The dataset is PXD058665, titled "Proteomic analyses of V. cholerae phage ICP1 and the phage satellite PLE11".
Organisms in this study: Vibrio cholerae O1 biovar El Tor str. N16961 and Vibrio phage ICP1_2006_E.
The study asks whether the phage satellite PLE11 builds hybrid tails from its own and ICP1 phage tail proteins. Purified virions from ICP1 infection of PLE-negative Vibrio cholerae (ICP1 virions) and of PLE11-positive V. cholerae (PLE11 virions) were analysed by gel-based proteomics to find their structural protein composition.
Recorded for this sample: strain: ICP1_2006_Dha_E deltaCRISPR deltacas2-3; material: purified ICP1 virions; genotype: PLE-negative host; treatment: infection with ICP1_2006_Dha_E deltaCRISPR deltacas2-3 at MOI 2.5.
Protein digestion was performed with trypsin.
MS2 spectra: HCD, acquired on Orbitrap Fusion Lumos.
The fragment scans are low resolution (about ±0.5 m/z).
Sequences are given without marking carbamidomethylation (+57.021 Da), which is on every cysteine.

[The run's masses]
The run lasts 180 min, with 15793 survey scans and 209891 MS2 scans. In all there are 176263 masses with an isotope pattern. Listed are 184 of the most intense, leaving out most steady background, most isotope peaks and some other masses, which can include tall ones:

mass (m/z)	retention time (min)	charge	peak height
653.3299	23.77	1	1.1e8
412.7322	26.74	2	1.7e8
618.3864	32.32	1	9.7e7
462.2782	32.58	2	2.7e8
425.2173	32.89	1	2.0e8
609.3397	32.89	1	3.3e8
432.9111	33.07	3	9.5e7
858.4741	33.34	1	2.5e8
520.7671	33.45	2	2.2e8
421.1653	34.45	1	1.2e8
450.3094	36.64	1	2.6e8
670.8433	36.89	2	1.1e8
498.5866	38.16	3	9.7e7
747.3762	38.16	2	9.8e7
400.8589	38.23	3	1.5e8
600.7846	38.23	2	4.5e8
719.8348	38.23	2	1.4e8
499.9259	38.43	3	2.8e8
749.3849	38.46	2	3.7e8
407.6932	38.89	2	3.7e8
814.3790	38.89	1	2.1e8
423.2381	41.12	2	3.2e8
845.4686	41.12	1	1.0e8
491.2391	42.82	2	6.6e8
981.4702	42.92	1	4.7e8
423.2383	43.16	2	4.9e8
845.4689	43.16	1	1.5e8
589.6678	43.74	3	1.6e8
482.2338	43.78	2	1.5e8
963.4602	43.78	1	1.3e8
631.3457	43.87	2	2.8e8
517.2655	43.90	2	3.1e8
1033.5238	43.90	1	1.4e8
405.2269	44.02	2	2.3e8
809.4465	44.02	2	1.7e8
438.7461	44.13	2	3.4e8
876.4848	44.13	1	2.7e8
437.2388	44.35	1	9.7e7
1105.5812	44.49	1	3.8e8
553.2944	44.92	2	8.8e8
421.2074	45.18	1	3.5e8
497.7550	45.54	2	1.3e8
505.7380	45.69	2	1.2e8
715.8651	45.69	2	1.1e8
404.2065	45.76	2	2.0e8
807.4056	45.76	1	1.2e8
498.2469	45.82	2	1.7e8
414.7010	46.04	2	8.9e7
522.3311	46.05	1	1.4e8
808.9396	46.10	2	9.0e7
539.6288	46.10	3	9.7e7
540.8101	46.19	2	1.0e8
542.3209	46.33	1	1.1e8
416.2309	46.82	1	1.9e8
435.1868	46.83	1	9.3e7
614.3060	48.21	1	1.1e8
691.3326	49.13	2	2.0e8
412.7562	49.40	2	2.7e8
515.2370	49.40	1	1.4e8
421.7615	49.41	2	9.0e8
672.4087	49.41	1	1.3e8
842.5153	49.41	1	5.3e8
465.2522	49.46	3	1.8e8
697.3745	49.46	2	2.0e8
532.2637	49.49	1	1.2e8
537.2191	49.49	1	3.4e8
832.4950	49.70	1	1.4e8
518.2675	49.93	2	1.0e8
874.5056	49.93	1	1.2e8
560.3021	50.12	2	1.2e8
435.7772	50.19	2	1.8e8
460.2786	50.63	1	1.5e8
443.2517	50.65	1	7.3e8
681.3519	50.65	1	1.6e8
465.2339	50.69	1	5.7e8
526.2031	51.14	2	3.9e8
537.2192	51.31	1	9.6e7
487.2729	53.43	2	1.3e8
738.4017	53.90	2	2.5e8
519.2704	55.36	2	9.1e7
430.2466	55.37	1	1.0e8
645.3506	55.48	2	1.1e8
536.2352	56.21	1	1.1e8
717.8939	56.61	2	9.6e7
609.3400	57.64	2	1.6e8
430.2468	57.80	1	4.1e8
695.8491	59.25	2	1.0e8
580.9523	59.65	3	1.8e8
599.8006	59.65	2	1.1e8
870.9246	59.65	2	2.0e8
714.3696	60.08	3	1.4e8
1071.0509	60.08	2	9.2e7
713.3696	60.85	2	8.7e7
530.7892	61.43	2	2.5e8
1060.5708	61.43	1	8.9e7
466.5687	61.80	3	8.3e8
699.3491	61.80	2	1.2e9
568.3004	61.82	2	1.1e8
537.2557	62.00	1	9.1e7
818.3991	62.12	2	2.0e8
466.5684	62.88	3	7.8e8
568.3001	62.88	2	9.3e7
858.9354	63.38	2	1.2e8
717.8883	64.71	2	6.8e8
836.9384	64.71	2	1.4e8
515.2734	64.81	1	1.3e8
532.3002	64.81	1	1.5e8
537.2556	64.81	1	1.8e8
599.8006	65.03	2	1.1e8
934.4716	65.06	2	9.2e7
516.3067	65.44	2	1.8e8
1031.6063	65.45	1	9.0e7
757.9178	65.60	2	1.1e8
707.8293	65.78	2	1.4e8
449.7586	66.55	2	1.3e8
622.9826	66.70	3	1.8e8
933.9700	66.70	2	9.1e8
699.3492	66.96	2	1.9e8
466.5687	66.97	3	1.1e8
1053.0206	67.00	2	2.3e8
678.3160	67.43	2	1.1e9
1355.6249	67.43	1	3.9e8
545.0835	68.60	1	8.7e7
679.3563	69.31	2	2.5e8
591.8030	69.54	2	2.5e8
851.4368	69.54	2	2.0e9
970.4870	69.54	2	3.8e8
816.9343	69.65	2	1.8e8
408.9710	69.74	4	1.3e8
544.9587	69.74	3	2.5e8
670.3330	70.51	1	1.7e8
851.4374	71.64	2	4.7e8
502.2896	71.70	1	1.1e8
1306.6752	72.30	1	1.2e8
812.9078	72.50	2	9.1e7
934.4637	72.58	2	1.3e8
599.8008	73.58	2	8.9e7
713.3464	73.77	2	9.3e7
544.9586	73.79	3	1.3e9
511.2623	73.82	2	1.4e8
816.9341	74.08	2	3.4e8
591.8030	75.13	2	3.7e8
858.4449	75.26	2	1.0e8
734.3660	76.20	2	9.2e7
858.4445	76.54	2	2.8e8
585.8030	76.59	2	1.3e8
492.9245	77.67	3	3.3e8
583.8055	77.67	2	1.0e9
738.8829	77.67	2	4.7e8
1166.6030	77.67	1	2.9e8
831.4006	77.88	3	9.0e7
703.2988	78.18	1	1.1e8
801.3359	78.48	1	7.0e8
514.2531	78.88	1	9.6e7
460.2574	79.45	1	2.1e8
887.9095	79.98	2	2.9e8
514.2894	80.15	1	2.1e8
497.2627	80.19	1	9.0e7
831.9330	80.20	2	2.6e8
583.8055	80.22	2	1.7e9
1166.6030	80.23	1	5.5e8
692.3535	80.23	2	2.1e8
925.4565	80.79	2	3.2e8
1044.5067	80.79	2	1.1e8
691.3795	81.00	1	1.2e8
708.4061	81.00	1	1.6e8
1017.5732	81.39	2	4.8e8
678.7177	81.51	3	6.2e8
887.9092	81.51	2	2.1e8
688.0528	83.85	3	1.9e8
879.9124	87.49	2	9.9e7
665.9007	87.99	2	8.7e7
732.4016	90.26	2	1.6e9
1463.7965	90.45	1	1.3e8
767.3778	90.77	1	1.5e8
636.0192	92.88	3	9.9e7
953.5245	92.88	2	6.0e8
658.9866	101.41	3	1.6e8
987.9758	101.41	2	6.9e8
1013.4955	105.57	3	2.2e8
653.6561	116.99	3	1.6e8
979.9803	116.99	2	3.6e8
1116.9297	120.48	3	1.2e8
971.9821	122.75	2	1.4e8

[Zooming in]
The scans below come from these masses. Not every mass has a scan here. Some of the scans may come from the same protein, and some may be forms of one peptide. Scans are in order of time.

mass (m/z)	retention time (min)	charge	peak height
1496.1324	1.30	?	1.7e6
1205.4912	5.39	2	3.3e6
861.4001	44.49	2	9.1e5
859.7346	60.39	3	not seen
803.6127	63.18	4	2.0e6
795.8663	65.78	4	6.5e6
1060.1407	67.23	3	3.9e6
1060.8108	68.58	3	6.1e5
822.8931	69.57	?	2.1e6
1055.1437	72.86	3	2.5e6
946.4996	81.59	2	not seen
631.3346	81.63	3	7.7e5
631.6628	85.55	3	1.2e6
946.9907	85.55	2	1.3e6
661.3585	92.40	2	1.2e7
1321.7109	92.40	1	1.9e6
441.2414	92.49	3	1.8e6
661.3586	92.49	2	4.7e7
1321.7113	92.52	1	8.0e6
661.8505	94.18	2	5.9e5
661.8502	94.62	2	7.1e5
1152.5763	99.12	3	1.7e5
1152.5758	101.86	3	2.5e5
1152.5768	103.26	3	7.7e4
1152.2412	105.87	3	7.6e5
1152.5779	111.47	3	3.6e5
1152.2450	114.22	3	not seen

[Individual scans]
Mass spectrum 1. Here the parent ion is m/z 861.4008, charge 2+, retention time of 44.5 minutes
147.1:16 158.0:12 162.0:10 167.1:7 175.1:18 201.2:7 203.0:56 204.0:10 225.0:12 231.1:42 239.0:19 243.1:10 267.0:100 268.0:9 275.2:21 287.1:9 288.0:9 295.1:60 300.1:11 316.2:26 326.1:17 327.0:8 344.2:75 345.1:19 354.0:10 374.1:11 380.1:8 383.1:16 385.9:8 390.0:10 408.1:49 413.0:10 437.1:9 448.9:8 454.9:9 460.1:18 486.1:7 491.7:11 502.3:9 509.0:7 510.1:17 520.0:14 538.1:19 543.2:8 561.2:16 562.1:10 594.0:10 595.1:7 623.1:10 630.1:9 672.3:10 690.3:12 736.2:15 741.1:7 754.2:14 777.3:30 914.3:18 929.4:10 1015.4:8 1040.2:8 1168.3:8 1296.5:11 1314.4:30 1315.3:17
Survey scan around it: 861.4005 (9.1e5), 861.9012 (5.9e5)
Proposed peptide: M[Oxidation]FLPSDTHSETGQGAK
ID confidence: confident, 99%
From: Uncharacterized protein ORF127 (ORF127, F1D1F0, Vibrio phage ICP1)
Annotated peaks:
147.1: y1
201.2: y2-NH3
267.0: a2
275.2: y3
295.1: b2
380.1: a3 or y8-H2O 2+
390.0: b3-H2O
408.1: b3
460.1: y5
543.2: y6-H2O
561.2: y6
672.3: y7-H2O
690.3: y7
777.3: y8
914.3: y9
1296.5: y13-H2O
1314.4: y13
1315.3: y13 isotope

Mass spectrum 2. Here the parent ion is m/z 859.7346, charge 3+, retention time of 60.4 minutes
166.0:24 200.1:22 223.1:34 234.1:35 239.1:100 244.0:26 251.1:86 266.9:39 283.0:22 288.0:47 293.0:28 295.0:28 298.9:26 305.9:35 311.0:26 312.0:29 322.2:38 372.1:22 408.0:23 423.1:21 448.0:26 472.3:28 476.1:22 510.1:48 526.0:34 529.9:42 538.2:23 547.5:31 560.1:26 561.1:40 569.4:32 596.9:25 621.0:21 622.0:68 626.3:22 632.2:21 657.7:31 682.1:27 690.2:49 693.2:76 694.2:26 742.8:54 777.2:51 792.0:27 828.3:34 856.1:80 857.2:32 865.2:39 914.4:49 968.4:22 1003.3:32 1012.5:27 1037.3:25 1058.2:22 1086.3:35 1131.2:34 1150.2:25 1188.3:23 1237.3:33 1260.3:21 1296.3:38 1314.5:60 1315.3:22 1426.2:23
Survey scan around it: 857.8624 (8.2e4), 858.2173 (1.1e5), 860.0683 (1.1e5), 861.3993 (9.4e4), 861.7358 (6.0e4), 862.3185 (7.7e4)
Relative to scan 1, this peptide measures about 855.39 Da heavier. Recurring here: that scan's y6, y7, y8, y9 and y13. Moved by the same mass: that scan's b2 to 1150.2 (b10 here).
Proposed peptide: LHAGDQAYM[Oxidation]FLPSDTHSETGQGAK
ID confidence: confident, 99%
From: Uncharacterized protein ORF127 (ORF127, F1D1F0, Vibrio phage ICP1)
Annotated peaks:
200.1: y2-H2O
223.1: a2
251.1: b2
312.0: b6 2+
322.2: b3
476.1: b5-H2O
561.1: y6
622.0: b6
632.2: b11 2+
657.7: y13 2+
690.2: y7
693.2: b7
694.2: b7 isotope
777.2: y8
856.1: b8
857.2: b8 isotope
914.4: y9
1003.3: b9
1150.2: b10
1314.5: y13
1315.3: y13 isotope

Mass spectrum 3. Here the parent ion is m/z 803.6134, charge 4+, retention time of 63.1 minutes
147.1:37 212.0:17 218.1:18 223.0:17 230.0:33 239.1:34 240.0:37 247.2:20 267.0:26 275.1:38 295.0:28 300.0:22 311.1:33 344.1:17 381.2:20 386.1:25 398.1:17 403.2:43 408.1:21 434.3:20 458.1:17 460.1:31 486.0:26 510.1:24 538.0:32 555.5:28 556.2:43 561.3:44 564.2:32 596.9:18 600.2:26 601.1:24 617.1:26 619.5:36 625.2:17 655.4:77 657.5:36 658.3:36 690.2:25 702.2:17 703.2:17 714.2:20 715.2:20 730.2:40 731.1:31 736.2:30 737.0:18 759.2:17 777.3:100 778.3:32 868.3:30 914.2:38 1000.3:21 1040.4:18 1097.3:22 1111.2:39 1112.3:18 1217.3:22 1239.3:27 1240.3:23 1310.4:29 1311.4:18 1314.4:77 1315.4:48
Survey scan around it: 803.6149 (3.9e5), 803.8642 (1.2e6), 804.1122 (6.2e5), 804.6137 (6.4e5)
Relative to scan 2, this peptide measures about 634.24 Da heavier. Shared peaks include that scan's y6, y7, y8, y9 and y13.
Proposed peptide: QQM[Oxidation]TNLHAGDQAYM[Dioxidation]FLPSDTHSETGQGAK
ID confidence: leaning, 80%
Other contenders: anything else (doubtful, 20%)
From: Uncharacterized protein ORF127 (ORF127, F1D1F0, Vibrio phage ICP1), if the peptide is right
Annotated peaks:
147.1: y1
218.1: y2
239.1: b2-H2O
240.0: b2-NH3
275.1: y3
386.1: b3-H2O or y4-NH3
403.2: y4
460.1: y5
561.3: y6
690.2: y7
714.2: y14 2+ or b6-H2O
759.2: y8-H2O
777.3: y8
778.3: y8 isotope
914.2: y9
1314.4: y13
1315.4: y13 isotope

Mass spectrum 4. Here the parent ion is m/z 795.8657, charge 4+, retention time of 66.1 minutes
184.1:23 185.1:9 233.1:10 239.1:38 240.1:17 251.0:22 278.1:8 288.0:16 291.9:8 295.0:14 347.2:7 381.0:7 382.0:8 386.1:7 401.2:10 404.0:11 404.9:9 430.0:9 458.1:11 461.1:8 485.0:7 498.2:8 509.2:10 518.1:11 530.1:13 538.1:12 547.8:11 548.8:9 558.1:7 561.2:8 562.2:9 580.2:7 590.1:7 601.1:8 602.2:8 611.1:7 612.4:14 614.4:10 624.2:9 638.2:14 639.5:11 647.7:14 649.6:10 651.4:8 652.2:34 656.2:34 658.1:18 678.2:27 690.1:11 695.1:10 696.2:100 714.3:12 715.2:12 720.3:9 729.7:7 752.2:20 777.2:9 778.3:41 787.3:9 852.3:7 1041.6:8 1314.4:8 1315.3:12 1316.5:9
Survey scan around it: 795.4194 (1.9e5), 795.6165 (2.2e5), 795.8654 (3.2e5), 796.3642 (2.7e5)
Proposed peptide: QQM[Oxidation]TNLHAGDQAYMFLPSDTHSETGQ[Deamidated]GAK
ID confidence: tentative, 50%
Other contenders: QQMTNLHAGDQAYM[Oxidation]FLPSDTHSETGQGAK as its M+1 isotope (doubtful, 25%); anything else (doubtful, 25%)
From: Uncharacterized protein ORF127 (ORF127, F1D1F0, Vibrio phage ICP1), if the peptide is right
Annotated peaks, taking the likeliest candidate:
239.1: b2-H2O
404.0: y4 or b3
458.1: y9 2+
461.1: y5
562.2: y6
601.1: b5-H2O
656.2: b12 2+
658.1: y13 2+
715.2: b6-NH3 or y14 2+
778.3: y8
852.3: b7-NH3
1315.3: y13
1316.5: y13 isotope

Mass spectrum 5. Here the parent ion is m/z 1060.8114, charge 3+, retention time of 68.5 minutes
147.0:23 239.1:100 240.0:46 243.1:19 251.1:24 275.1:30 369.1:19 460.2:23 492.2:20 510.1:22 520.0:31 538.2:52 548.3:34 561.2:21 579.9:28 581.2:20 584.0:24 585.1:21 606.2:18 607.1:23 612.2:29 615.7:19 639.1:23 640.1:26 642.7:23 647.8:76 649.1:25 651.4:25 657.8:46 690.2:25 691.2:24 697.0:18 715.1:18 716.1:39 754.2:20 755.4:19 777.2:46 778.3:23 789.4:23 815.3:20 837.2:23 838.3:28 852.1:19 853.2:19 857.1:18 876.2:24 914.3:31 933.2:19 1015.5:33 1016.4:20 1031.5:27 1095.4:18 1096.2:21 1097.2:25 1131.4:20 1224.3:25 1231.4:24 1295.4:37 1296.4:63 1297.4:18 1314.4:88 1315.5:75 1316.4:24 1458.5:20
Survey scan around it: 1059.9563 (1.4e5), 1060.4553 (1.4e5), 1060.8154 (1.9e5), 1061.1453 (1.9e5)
Proposed peptide: QQM[Oxidation]TNLHAGDQ[Deamidated]AYMFLPSDTHSETGQGAK
ID confidence: doubtful, 35%
Other contenders: QQMTNLHAGDQ[Deamidated]AYM[Oxidation]FLPSDTHSETGQGAK (doubtful, 20%); QQMTNLHAGDQAYM[Oxidation]FLPSDTHSETGQGAK as its M+1 isotope (doubtful, 10%); QQMTN[Deamidated]LHAGDQAYM[Oxidation]FLPSDTHSETGQGAK (doubtful, 5%); anything else (doubtful, 30%)
From: Uncharacterized protein ORF127 (ORF127, F1D1F0, Vibrio phage ICP1), if the peptide is right
Annotated peaks, taking the likeliest candidate:
147.0: y1
275.1: y3
460.2: y5
561.2: y6
657.8: y13 2+
690.2: y7
777.2: y8
778.3: y8 isotope
853.2: y16 2+
914.3: y9
1015.5: y10
1016.4: y10 isotope
1095.4: b10-NH3
1224.3: b11-NH3
1295.4: b12-NH3
1314.4: y13
1315.5: y13 isotope
1458.5: b13-NH3

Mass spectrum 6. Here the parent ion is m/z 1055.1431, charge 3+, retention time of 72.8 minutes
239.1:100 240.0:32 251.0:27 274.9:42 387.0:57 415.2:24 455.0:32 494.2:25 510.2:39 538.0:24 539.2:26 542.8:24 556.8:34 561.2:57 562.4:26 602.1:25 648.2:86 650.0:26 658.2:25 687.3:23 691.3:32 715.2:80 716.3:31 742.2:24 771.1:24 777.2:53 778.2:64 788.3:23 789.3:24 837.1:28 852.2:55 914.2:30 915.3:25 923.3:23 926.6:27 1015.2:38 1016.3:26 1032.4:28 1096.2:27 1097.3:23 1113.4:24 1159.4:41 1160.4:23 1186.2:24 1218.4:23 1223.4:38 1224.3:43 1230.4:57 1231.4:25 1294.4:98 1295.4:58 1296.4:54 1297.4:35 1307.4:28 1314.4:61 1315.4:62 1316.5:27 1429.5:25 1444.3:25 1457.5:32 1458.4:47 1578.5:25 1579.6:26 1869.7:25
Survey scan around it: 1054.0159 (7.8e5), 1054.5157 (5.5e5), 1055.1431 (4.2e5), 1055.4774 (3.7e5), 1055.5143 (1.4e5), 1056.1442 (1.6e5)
Compared with scan 2, the neutral mass is about 586.23 Da heavier. Shared peaks include scan 2's y6, y8, y9, y13 and y13 2+.
Proposed peptide: QQMTNLHAGDQAYMFLPSDTHSETGQGAK
ID confidence: fairly confident, 90%
From: Uncharacterized protein ORF127 (ORF127, F1D1F0, Vibrio phage ICP1)
Annotated peaks:
274.9: y3
561.2: y6
562.4: y6 isotope
648.2: b12 2+
658.2: y13 2+
771.1: y22 3+
777.2: y8
788.3: y15 2+
914.2: y9
1015.2: y10
1016.3: y10 isotope
1096.2: b10
1097.3: b10 isotope
1113.4: y11-NH3
1224.3: b11 or y23 2+
1314.4: y13
1315.4: y13 isotope
1458.4: b13

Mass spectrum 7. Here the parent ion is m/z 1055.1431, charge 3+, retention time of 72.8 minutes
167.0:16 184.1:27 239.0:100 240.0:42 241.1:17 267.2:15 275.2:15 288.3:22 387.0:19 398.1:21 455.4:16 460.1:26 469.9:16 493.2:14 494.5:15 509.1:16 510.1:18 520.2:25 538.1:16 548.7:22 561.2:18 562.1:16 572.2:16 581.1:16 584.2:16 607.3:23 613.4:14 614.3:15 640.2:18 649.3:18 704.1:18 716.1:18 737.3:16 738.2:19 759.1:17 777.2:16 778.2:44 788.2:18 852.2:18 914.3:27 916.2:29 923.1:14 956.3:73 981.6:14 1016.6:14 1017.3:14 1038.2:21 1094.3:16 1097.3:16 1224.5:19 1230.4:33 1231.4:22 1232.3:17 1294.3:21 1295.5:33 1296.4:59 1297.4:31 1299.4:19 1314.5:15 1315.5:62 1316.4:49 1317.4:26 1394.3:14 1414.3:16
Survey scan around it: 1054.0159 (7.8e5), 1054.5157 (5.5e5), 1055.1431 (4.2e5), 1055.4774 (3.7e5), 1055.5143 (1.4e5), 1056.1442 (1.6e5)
Same precursor as scan 6 and at about the same time. Shared peaks include that scan's y3, y6, y8, y9, y13 and y15 2+.
Proposed peptide: QQMTNLHAGDQAYMFLPSDTHSETGQGAK
ID confidence: leaning, 80%
Other contenders: anything else (doubtful, 20%)
From: Uncharacterized protein ORF127 (ORF127, F1D1F0, Vibrio phage ICP1), if the peptide is right
Annotated peaks:
239.0: b2-H2O
275.2: y3
460.1: y5
548.7: b10 2+
561.2: y6
716.1: b6
777.2: y8
788.2: y15 2+
914.3: y9
1017.3: b18 2+
1224.5: b11 or y23 2+
1295.5: b12
1296.4: y13-H2O
1297.4: y13-H2O isotope
1314.5: y13

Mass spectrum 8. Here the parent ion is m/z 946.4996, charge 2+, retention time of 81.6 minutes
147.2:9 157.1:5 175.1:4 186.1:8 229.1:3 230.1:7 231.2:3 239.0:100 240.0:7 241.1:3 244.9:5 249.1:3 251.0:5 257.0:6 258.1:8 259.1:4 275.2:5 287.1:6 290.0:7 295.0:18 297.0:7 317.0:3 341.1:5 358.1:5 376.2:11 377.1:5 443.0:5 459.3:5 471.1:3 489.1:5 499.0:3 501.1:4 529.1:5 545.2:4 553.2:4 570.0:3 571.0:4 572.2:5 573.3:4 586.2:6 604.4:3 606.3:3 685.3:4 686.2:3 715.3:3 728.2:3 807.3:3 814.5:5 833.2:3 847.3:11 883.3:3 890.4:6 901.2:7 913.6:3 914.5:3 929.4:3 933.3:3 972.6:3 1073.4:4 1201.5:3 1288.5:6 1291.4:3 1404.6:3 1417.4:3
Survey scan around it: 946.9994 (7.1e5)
Proposed peptide: GVDGGGKNFTLDELITQK
ID confidence: confident, 99%
From: Uncharacterized protein ORF127 (ORF127, F1D1F0, Vibrio phage ICP1)
Annotated peaks:
147.2: y1
157.1: b2
258.1: y2-NH3
275.2: y2
376.2: y3
489.1: y4
553.2: b7-H2O
604.4: y10 2+
685.3: b8
814.5: b9-H2O

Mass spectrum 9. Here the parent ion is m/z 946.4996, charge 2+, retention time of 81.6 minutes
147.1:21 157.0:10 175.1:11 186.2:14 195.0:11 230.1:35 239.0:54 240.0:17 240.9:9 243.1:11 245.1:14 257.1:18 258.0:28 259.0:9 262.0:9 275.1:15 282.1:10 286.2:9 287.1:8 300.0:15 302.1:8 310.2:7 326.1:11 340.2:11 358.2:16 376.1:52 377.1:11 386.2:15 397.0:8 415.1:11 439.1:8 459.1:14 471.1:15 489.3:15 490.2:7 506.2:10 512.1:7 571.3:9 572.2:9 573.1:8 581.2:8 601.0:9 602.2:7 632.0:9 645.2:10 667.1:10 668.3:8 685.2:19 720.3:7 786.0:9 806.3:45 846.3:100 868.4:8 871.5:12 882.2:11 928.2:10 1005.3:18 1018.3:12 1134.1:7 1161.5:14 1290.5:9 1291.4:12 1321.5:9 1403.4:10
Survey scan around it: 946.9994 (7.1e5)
Same precursor as scan 8 and at about the same time. Recurring here: that scan's b2, b8, y1, y2, y3 and y4.
Proposed peptide: GVDGGGKNFTLDELITQK
ID confidence: confident, 99%
From: Uncharacterized protein ORF127 (ORF127, F1D1F0, Vibrio phage ICP1)
Annotated peaks:
147.1: y1
157.0: b2
257.1: y2-H2O
258.0: y2-NH3
275.1: y2
358.2: a5 or y3-H2O
376.1: y3
377.1: y3 isotope
386.2: b5
415.1: a6
489.3: y4
571.3: b7
581.2: b12 2+
685.2: b8
846.3: y7
868.4: y16 2+
1161.5: b12
1290.5: b13
1321.5: y11

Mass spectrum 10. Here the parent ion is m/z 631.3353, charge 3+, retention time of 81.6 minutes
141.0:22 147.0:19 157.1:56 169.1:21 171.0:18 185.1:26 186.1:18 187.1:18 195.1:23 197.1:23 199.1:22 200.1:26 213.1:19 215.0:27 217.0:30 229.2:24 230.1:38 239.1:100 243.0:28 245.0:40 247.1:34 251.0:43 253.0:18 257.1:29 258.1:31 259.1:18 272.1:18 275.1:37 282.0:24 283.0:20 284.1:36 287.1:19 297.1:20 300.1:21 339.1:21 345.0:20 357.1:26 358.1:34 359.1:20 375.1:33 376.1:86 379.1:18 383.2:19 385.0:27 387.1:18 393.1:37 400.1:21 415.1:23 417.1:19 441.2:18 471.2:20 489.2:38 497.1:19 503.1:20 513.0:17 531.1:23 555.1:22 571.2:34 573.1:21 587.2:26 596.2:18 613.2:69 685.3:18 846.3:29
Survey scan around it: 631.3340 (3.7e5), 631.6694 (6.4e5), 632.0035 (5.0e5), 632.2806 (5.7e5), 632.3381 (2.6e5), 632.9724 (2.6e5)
The same neutral mass as scan 8, in a different charge state and at about the same time. The peaks in common include scan 8's b2, b8, y1, y2, y3 and y4.
Proposed peptide: GVDGGGKNFTLDELITQK
ID confidence: confident, 99%
From: Uncharacterized protein ORF127 (ORF127, F1D1F0, Vibrio phage ICP1)
Annotated peaks:
147.0: y1
157.1: b2
245.0: y4 2+
257.1: y2-H2O
272.1: b3
275.1: y2
358.1: a5 or y3-H2O
376.1: y3
415.1: a6
417.1: b9 2+
471.2: y4-H2O
489.2: y4
571.2: b7
685.3: b8
846.3: y7

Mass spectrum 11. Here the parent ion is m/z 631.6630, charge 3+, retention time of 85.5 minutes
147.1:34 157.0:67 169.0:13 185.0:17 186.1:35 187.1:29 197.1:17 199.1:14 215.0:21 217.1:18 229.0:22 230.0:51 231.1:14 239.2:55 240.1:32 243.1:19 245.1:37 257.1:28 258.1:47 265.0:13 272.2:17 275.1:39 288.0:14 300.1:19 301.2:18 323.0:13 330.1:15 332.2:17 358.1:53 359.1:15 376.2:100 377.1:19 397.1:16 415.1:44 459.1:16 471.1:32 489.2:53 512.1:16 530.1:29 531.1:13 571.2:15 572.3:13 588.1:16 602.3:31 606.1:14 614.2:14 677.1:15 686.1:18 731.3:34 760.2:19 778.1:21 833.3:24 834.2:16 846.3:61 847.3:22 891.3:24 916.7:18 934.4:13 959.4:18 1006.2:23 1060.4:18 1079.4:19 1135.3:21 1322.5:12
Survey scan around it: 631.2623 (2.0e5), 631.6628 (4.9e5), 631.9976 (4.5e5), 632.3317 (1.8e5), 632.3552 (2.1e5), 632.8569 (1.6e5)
Against scan 8, this peptide measures about 0.98 Da heavier. Recurring here: scan 8's b2, y1, y2, y3 and y4.
Proposed peptide: GVDGGGKN[Deamidated]FTLDELITQK
ID confidence: fairly confident, 90%
From: Uncharacterized protein ORF127 (ORF127, F1D1F0, Vibrio phage ICP1)
Annotated peaks:
147.1: y1
157.0: b2
245.1: y4 2+
257.1: y2-H2O
275.1: y2
358.1: y3-H2O or a5
376.2: y3
377.1: y3 isotope
489.2: y4
571.2: b7
602.3: y5
686.1: b8
731.3: y6
833.3: b9
834.2: b9 isotope
846.3: y7
847.3: y7 isotope
934.4: b10
959.4: y8
1060.4: y9
1322.5: y11

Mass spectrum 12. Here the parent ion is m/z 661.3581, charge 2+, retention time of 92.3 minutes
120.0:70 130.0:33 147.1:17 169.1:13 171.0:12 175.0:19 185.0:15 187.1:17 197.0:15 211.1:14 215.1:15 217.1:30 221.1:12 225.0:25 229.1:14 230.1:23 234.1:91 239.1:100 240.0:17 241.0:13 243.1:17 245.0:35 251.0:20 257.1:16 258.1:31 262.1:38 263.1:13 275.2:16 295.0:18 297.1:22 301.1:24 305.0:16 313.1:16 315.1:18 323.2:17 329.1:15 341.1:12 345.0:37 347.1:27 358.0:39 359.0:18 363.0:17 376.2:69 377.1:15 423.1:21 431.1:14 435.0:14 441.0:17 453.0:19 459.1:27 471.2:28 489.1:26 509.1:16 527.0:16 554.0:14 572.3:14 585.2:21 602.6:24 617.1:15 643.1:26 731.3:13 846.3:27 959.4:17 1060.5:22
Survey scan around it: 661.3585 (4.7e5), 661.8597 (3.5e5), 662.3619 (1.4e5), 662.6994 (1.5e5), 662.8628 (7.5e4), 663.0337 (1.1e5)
Relative to scan 10, the neutral mass is about 570.28 Da lighter. Recurring here: that scan's y1, y2, y3, y4 and y7.
Proposed peptide: NFTLDELITQK
ID confidence: confident, 99%
From: Uncharacterized protein ORF127 (ORF127, F1D1F0, Vibrio phage ICP1)
Annotated peaks:
120.0: immonium F
130.0: y1-NH3
147.1: y1
234.1: a2
245.0: b2-NH3
257.1: y2-H2O
258.1: y2-NH3
262.1: b2
275.2: y2
345.0: b3-H2O
363.0: b3
376.2: y3
377.1: y3 isotope
459.1: b4-NH3
471.2: y4-H2O or y8-H2O 2+
489.1: y4
731.3: y6
846.3: y7
959.4: y8
1060.5: y9

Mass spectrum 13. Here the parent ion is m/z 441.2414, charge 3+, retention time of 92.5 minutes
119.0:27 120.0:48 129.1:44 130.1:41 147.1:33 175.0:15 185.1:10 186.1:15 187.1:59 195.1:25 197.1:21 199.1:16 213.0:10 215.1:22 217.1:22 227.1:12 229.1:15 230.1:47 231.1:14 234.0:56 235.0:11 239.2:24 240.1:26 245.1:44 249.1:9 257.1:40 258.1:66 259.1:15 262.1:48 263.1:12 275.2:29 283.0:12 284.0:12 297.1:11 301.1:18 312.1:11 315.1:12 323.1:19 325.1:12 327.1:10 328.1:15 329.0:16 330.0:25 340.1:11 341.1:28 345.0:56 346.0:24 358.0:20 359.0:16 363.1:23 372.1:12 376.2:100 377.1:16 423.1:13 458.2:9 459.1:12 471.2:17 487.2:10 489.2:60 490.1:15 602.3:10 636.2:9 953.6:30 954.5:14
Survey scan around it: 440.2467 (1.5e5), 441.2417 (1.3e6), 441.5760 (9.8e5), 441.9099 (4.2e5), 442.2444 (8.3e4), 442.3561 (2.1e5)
The same neutral mass as scan 12, at another charge and at about the same time. Shared peaks include that scan's b2, b3, y1, y2, y3 and y4.
Proposed peptide: NFTLDELITQK
ID confidence: confident, 99%
From: Uncharacterized protein ORF127 (ORF127, F1D1F0, Vibrio phage ICP1)
Annotated peaks:
120.0: immonium F
129.1: y1-H2O
147.1: y1
234.0: a2
245.1: b2-NH3 or y4 2+
257.1: y2-H2O
258.1: y2-NH3
262.1: b2
275.2: y2
363.1: b3
376.2: y3
377.1: y3 isotope
458.2: b4-H2O
471.2: y4-H2O or y8-H2O 2+
489.2: y4
490.1: y4 isotope
602.3: y5

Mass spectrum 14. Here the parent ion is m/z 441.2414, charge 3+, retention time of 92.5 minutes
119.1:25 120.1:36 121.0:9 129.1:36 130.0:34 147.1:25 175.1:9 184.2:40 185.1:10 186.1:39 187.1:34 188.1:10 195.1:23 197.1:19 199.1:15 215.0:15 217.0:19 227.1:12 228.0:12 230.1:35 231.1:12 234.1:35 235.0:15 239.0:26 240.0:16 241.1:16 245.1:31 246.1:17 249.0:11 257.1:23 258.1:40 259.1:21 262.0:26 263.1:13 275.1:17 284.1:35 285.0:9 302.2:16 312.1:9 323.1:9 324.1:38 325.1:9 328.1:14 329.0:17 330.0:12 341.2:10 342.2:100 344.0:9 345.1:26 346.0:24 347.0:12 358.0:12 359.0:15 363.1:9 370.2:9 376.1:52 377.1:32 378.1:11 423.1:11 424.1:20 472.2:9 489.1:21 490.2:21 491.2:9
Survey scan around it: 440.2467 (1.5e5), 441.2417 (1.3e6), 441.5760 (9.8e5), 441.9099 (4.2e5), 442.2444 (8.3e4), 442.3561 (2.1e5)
The same precursor as scan 13 and at about the same time. Recurring here: that scan's b2, b3, y1, y2, y3 and y4.
Proposed peptide: NFTLDELITQK
ID confidence: confident, 99%
From: Uncharacterized protein ORF127 (ORF127, F1D1F0, Vibrio phage ICP1)
Annotated peaks:
120.1: immonium F
129.1: y1-H2O
147.1: y1
234.1: a2
262.0: b2
275.1: y2
363.1: b3
376.1: y3
489.1: y4

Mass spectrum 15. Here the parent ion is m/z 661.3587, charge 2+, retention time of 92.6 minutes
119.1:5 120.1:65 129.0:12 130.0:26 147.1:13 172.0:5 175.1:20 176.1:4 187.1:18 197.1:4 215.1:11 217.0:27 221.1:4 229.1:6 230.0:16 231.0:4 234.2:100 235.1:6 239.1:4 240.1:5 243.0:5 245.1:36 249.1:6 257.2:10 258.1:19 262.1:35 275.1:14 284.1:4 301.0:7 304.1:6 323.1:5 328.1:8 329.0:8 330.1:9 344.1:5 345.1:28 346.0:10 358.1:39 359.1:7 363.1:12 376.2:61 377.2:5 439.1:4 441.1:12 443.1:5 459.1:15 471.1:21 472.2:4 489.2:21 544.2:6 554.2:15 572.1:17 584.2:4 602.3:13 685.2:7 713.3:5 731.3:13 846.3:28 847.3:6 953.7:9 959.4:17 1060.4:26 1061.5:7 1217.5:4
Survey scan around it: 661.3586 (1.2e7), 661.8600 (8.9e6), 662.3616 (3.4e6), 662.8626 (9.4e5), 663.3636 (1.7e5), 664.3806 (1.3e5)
The same neutral mass as scan 13, at another charge and at about the same time. Recurring here: that scan's b2, b3, y1, y2, y3, y4 and y5.
Proposed peptide: NFTLDELITQK
ID confidence: confident, 99%
From: Uncharacterized protein ORF127 (ORF127, F1D1F0, Vibrio phage ICP1)
Annotated peaks:
120.1: immonium F
129.0: y1-H2O
130.0: y1-NH3
147.1: y1
234.2: a2
245.1: b2-NH3
257.2: y2-H2O
258.1: y2-NH3
262.1: b2
275.1: y2
345.1: b3-H2O
358.1: y3-H2O
363.1: b3
376.2: y3
377.2: y3 isotope
459.1: b4-NH3
471.1: y4-H2O or y8-H2O 2+
489.2: y4
584.2: y5-H2O
602.3: y5
713.3: y6-H2O
731.3: y6
846.3: y7
847.3: y7 isotope
959.4: y8
1060.4: y9
1061.5: y9 isotope

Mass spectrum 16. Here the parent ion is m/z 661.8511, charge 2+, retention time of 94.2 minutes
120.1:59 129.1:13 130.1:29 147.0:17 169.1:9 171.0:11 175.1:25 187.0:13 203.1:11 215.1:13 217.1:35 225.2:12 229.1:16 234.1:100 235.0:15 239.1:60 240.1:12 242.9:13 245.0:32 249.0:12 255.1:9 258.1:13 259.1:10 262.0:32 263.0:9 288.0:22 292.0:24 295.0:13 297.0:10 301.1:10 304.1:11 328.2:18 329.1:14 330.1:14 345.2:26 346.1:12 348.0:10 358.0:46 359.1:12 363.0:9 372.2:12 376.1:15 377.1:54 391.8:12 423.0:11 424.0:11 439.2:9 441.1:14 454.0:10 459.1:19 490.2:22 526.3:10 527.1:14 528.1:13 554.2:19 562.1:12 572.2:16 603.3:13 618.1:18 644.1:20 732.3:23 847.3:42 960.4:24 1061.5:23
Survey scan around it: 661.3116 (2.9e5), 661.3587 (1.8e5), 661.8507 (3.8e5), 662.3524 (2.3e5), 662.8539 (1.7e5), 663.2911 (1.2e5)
Relative to scan 15, this peptide measures about 0.98 Da heavier. Shared peaks include scan 15's b2, b3 and y1.
Proposed peptide: NFTLDELITQ[Deamidated]K
ID confidence: confident, 98%
From: Uncharacterized protein ORF127 (ORF127, F1D1F0, Vibrio phage ICP1)
Annotated peaks:
120.1: immonium F
129.1: y1-H2O
147.0: y1
234.1: a2
245.0: b2-NH3
258.1: y2-H2O
262.0: b2
363.0: b3
377.1: y3
459.1: b4-NH3
490.2: y4
603.3: y5
732.3: y6
847.3: y7
960.4: y8
1061.5: y9

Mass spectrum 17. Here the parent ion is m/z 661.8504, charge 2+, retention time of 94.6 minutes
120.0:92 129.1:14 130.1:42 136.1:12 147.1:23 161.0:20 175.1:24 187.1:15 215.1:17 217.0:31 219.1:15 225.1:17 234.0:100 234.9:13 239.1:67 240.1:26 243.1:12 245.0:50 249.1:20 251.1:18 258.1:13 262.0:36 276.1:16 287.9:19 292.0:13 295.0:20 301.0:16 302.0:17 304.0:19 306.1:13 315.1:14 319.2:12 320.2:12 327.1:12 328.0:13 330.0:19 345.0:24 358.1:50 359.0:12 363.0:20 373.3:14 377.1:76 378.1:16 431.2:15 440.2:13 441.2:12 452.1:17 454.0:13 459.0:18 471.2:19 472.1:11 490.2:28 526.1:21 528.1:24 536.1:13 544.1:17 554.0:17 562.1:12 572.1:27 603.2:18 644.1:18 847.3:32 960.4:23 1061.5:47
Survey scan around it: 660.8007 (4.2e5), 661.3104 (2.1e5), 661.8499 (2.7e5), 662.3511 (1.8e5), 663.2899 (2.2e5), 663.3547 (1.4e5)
Same precursor as scan 16 and at about the same time. Shared peaks include that scan's b3, y1, y3, y4, y5, y7, y8 and y9.
Proposed peptide: NFTLDELITQ[Deamidated]K
ID confidence: confident, 99%
From: Uncharacterized protein ORF127 (ORF127, F1D1F0, Vibrio phage ICP1)
Annotated peaks:
120.0: immonium F
129.1: y1-H2O
147.1: y1
234.0: a2
245.0: b2-NH3
258.1: y2-H2O
262.0: b2
276.1: y2
345.0: b3-H2O
363.0: b3
377.1: y3
378.1: y3 isotope
490.2: y4
603.2: y5
847.3: y7
960.4: y8
1061.5: y9

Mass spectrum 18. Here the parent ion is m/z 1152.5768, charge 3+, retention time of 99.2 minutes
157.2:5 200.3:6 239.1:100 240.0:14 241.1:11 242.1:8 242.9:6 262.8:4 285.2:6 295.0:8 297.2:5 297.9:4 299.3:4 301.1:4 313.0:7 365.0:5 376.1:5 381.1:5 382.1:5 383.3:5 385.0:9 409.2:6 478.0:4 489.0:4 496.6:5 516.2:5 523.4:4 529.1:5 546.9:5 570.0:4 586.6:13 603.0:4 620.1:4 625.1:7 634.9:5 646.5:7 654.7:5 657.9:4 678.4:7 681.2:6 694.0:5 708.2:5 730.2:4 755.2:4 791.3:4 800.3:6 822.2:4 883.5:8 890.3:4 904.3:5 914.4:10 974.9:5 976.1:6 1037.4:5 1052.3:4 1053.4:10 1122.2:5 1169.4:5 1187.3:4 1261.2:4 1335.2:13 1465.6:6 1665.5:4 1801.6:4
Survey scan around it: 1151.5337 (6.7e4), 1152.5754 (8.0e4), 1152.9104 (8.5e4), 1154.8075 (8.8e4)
Proposed peptide: no peptide assigned

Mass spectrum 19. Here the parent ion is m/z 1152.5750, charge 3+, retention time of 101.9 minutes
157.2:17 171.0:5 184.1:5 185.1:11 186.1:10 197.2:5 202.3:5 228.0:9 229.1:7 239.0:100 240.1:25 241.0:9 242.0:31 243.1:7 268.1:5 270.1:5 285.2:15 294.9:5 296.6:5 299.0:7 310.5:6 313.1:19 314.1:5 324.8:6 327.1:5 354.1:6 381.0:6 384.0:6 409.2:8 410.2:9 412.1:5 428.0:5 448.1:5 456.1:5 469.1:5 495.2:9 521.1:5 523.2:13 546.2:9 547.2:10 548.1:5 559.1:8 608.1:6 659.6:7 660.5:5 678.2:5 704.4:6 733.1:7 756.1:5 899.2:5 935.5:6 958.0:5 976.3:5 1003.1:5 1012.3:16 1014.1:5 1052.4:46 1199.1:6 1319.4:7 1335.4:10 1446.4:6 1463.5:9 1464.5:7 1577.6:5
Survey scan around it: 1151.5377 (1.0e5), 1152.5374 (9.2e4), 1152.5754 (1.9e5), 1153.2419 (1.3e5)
Proposed peptide: AIGALNLNSSEQGTASYNSLEGQTNLQ[Deamidated]FHYVK
ID confidence: tentative, 45%
Other contenders: AIGALNLNSSEQGTASYNSLEGQ[Deamidated]TNLQFHYVK (doubtful, 10%); AIGALNLNSSEQGTASYNSLEGQTNLQFHYVK as its M+1 isotope (doubtful, 5%); AIGALNLNSSEQGTASYNSLEGQTN[Deamidated]LQFHYVK (doubtful, 5%); anything else (doubtful, 35%)
From: Uncharacterized protein ORF127 (ORF127, F1D1F0, Vibrio phage ICP1), if the peptide is right
Annotated peaks, taking the likeliest candidate:
157.2: b4 2+ or a2
185.1: b2
228.0: y2-H2O
242.0: b3
313.1: b4
409.2: y3
523.2: b6-NH3
546.2: y4
935.5: y7
1052.4: b11-H2O or b21-H2O 2+
1335.4: y11
1577.6: y13

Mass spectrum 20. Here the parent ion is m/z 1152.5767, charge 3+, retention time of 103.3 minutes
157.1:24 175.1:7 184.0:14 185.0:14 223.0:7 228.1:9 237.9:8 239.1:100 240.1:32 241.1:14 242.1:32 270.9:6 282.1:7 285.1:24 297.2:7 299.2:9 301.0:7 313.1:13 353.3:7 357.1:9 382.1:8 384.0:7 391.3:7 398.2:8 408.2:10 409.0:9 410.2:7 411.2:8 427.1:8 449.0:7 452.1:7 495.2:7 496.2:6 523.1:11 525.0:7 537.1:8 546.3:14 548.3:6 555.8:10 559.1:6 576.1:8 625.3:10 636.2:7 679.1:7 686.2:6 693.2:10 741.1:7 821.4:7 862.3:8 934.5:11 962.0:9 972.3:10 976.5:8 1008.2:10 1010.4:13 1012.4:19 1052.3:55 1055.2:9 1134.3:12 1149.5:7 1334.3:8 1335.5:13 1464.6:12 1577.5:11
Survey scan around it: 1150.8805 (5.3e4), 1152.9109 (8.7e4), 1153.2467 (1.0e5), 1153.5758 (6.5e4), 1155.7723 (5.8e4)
Proposed peptide: AIGALNLNSSEQGTASYNSLEGQTNLQFHYVK as its M+1 isotope
ID confidence: tentative, 40%
Other contenders: AIGALNLNSSEQGTASYNSLEGQ[Deamidated]TNLQFHYVK (doubtful, 35%); AIGALNLNSSEQGTASYNSLEGQTN[Deamidated]LQFHYVK (doubtful, 10%); anything else (doubtful, 15%)
From: Uncharacterized protein ORF127 (ORF127, F1D1F0, Vibrio phage ICP1)
Annotated peaks, taking the likeliest candidate:
157.1: a2
228.1: y2-H2O
242.1: b3
285.1: a4
313.1: b4
391.3: y3-H2O
398.2: a5
408.2: b5-H2O
411.2: y6 2+
525.0: y8 2+
546.3: y4
625.3: a7
636.2: b7-NH3
693.2: y5
821.4: y6
934.5: y7
962.0: y16-H2O 2+
1052.3: b21-H2O 2+ or b11-H2O
1149.5: y9
1335.5: y24-H2O 2+

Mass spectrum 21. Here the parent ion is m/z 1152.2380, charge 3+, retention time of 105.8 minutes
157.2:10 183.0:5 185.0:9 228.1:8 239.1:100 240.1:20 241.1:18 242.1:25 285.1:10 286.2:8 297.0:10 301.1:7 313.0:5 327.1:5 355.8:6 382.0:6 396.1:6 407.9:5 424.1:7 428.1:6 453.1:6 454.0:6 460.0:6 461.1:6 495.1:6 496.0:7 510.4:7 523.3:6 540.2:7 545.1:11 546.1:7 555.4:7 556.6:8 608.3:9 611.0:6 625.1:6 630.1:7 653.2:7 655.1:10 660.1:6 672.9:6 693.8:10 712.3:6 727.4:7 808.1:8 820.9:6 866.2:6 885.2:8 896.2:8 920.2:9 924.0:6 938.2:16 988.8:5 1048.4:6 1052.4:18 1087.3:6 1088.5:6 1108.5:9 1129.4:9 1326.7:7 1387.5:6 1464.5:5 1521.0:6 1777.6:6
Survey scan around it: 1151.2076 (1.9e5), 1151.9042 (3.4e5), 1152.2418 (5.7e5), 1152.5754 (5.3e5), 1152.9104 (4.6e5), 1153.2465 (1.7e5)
Proposed peptide: AIGALNLNSSEQGTASYNSLEGQTNLQFHYVK
ID confidence: fairly confident, 90%
From: Uncharacterized protein ORF127 (ORF127, F1D1F0, Vibrio phage ICP1)
Annotated peaks:
157.2: a2 or b4 2+
185.0: b2
228.1: y2-H2O
242.1: b3
285.1: a4
313.0: b4
523.3: b6-NH3
540.2: b6
653.2: b7
1048.4: y8
1052.4: b11-H2O or b21-H2O 2+
1129.4: y20 2+

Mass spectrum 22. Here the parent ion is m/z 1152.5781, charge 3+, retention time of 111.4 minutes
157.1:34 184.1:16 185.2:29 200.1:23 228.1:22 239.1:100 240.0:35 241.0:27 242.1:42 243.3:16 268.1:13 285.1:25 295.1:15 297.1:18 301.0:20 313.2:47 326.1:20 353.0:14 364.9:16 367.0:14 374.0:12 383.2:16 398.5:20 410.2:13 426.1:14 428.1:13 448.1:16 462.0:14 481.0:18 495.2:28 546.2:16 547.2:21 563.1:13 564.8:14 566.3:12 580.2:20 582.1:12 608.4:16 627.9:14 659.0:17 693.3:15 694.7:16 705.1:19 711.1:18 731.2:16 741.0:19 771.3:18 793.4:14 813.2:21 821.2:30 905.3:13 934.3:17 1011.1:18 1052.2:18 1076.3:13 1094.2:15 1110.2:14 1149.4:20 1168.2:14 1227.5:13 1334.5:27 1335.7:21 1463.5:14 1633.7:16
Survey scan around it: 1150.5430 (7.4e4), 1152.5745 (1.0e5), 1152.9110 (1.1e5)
Proposed peptide: AIGALNLNSSEQGTASYNSLEGQTNLQFHYVK as its M+1 isotope
ID confidence: fairly confident, 85%
Other contenders: anything else (doubtful, 15%)
From: Uncharacterized protein ORF127 (ORF127, F1D1F0, Vibrio phage ICP1)
Annotated peaks:
157.1: a2
185.2: b2
228.1: y2-H2O
242.1: b3
285.1: a4
295.1: b4-H2O
313.2: b4
426.1: b5
546.2: y4
693.3: y5
821.2: y6
934.3: y7
1149.4: y9
1227.5: a13
1334.5: y11
1463.5: y12

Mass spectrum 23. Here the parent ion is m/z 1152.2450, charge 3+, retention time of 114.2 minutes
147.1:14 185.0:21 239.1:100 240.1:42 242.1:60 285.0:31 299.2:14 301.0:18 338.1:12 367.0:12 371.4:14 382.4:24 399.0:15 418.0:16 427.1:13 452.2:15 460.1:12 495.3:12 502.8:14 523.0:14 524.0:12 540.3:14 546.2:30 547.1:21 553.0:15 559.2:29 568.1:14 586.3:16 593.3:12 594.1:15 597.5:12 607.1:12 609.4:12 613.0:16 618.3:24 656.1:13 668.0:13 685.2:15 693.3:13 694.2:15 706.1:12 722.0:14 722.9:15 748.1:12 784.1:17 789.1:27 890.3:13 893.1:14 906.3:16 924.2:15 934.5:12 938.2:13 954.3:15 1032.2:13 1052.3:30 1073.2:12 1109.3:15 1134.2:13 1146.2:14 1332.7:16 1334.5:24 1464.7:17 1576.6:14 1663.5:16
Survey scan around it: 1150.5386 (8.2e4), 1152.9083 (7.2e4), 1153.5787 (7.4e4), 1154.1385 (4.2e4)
Same precursor as scan 21, but 8 min later. Shared peaks include that scan's b2, b3 and b6.
Proposed peptide: AIGALNLNSSEQGTASYNSLEGQTNLQFHYVK
ID confidence: fairly confident, 90%
From: Uncharacterized protein ORF127 (ORF127, F1D1F0, Vibrio phage ICP1)
Annotated peaks:
147.1: y1
185.0: b2
242.1: b3
285.0: a4
540.3: b6
546.2: y4
668.0: y11 2+
693.3: y5
789.1: y13 2+
934.5: y7
1052.3: b21-H2O 2+ or b11-H2O
1146.2: prec-H2O 3+
1334.5: y11
1576.6: y13
1663.5: y14

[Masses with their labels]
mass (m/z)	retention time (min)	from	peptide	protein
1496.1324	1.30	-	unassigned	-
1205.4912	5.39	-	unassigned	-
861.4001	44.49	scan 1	M[Oxidation]FLPSDTHSETGQGAK	ORF127
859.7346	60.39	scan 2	LHAGDQAYM[Oxidation]FLPSDTHSETGQGAK	ORF127
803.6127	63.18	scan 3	QQM[Oxidation]TNLHAGDQAYM[Dioxidation]FLPSDTHSETGQGAK (uncertain)	ORF127, if the peptide is right
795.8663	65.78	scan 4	QQM[Oxidation]TNLHAGDQAYMFLPSDTHSETGQ[Deamidated]GAK (only a guess)	ORF127, if the peptide is right
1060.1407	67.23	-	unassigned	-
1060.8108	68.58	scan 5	QQM[Oxidation]TNLHAGDQ[Deamidated]AYMFLPSDTHSETGQGAK (only a guess)	ORF127, if the peptide is right
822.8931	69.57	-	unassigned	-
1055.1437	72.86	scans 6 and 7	QQMTNLHAGDQAYMFLPSDTHSETGQGAK	ORF127
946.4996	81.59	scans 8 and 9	GVDGGGKNFTLDELITQK	ORF127
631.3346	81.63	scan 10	GVDGGGKNFTLDELITQK	ORF127
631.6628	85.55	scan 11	GVDGGGKN[Deamidated]FTLDELITQK	ORF127
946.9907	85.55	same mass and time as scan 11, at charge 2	GVDGGGKN[Deamidated]FTLDELITQK	ORF127
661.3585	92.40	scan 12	NFTLDELITQK	ORF127
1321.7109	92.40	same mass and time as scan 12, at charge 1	NFTLDELITQK	ORF127
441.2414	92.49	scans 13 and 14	NFTLDELITQK	ORF127
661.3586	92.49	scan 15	NFTLDELITQK	ORF127
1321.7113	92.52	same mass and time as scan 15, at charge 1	NFTLDELITQK	ORF127
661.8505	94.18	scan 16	NFTLDELITQ[Deamidated]K	ORF127
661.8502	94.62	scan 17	NFTLDELITQ[Deamidated]K	ORF127
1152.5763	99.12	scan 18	unassigned	-
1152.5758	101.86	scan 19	AIGALNLNSSEQGTASYNSLEGQTNLQ[Deamidated]FHYVK (only a guess)	ORF127, if the peptide is right
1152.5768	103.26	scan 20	AIGALNLNSSEQGTASYNSLEGQTNLQFHYVK as its M+1 isotope (modification uncertain)	ORF127
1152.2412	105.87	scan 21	AIGALNLNSSEQGTASYNSLEGQTNLQFHYVK	ORF127
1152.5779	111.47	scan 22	AIGALNLNSSEQGTASYNSLEGQTNLQFHYVK as its M+1 isotope	ORF127
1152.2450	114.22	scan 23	AIGALNLNSSEQGTASYNSLEGQTNLQFHYVK	ORF127

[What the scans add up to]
- Scans 1, 2, 6, 8, 9, 10, 11, 12, 13, 14, 15, 16, 17, 20, 21, 22 and 23: 6 peptides of Uncharacterized protein ORF127 (ORF127, F1D1F0, Vibrio phage ICP1). These scans cover residues 292-320, 328-345 and 352-383 of its 508 residues. Scans 3, 4, 5, 7 and 19 may belong here too.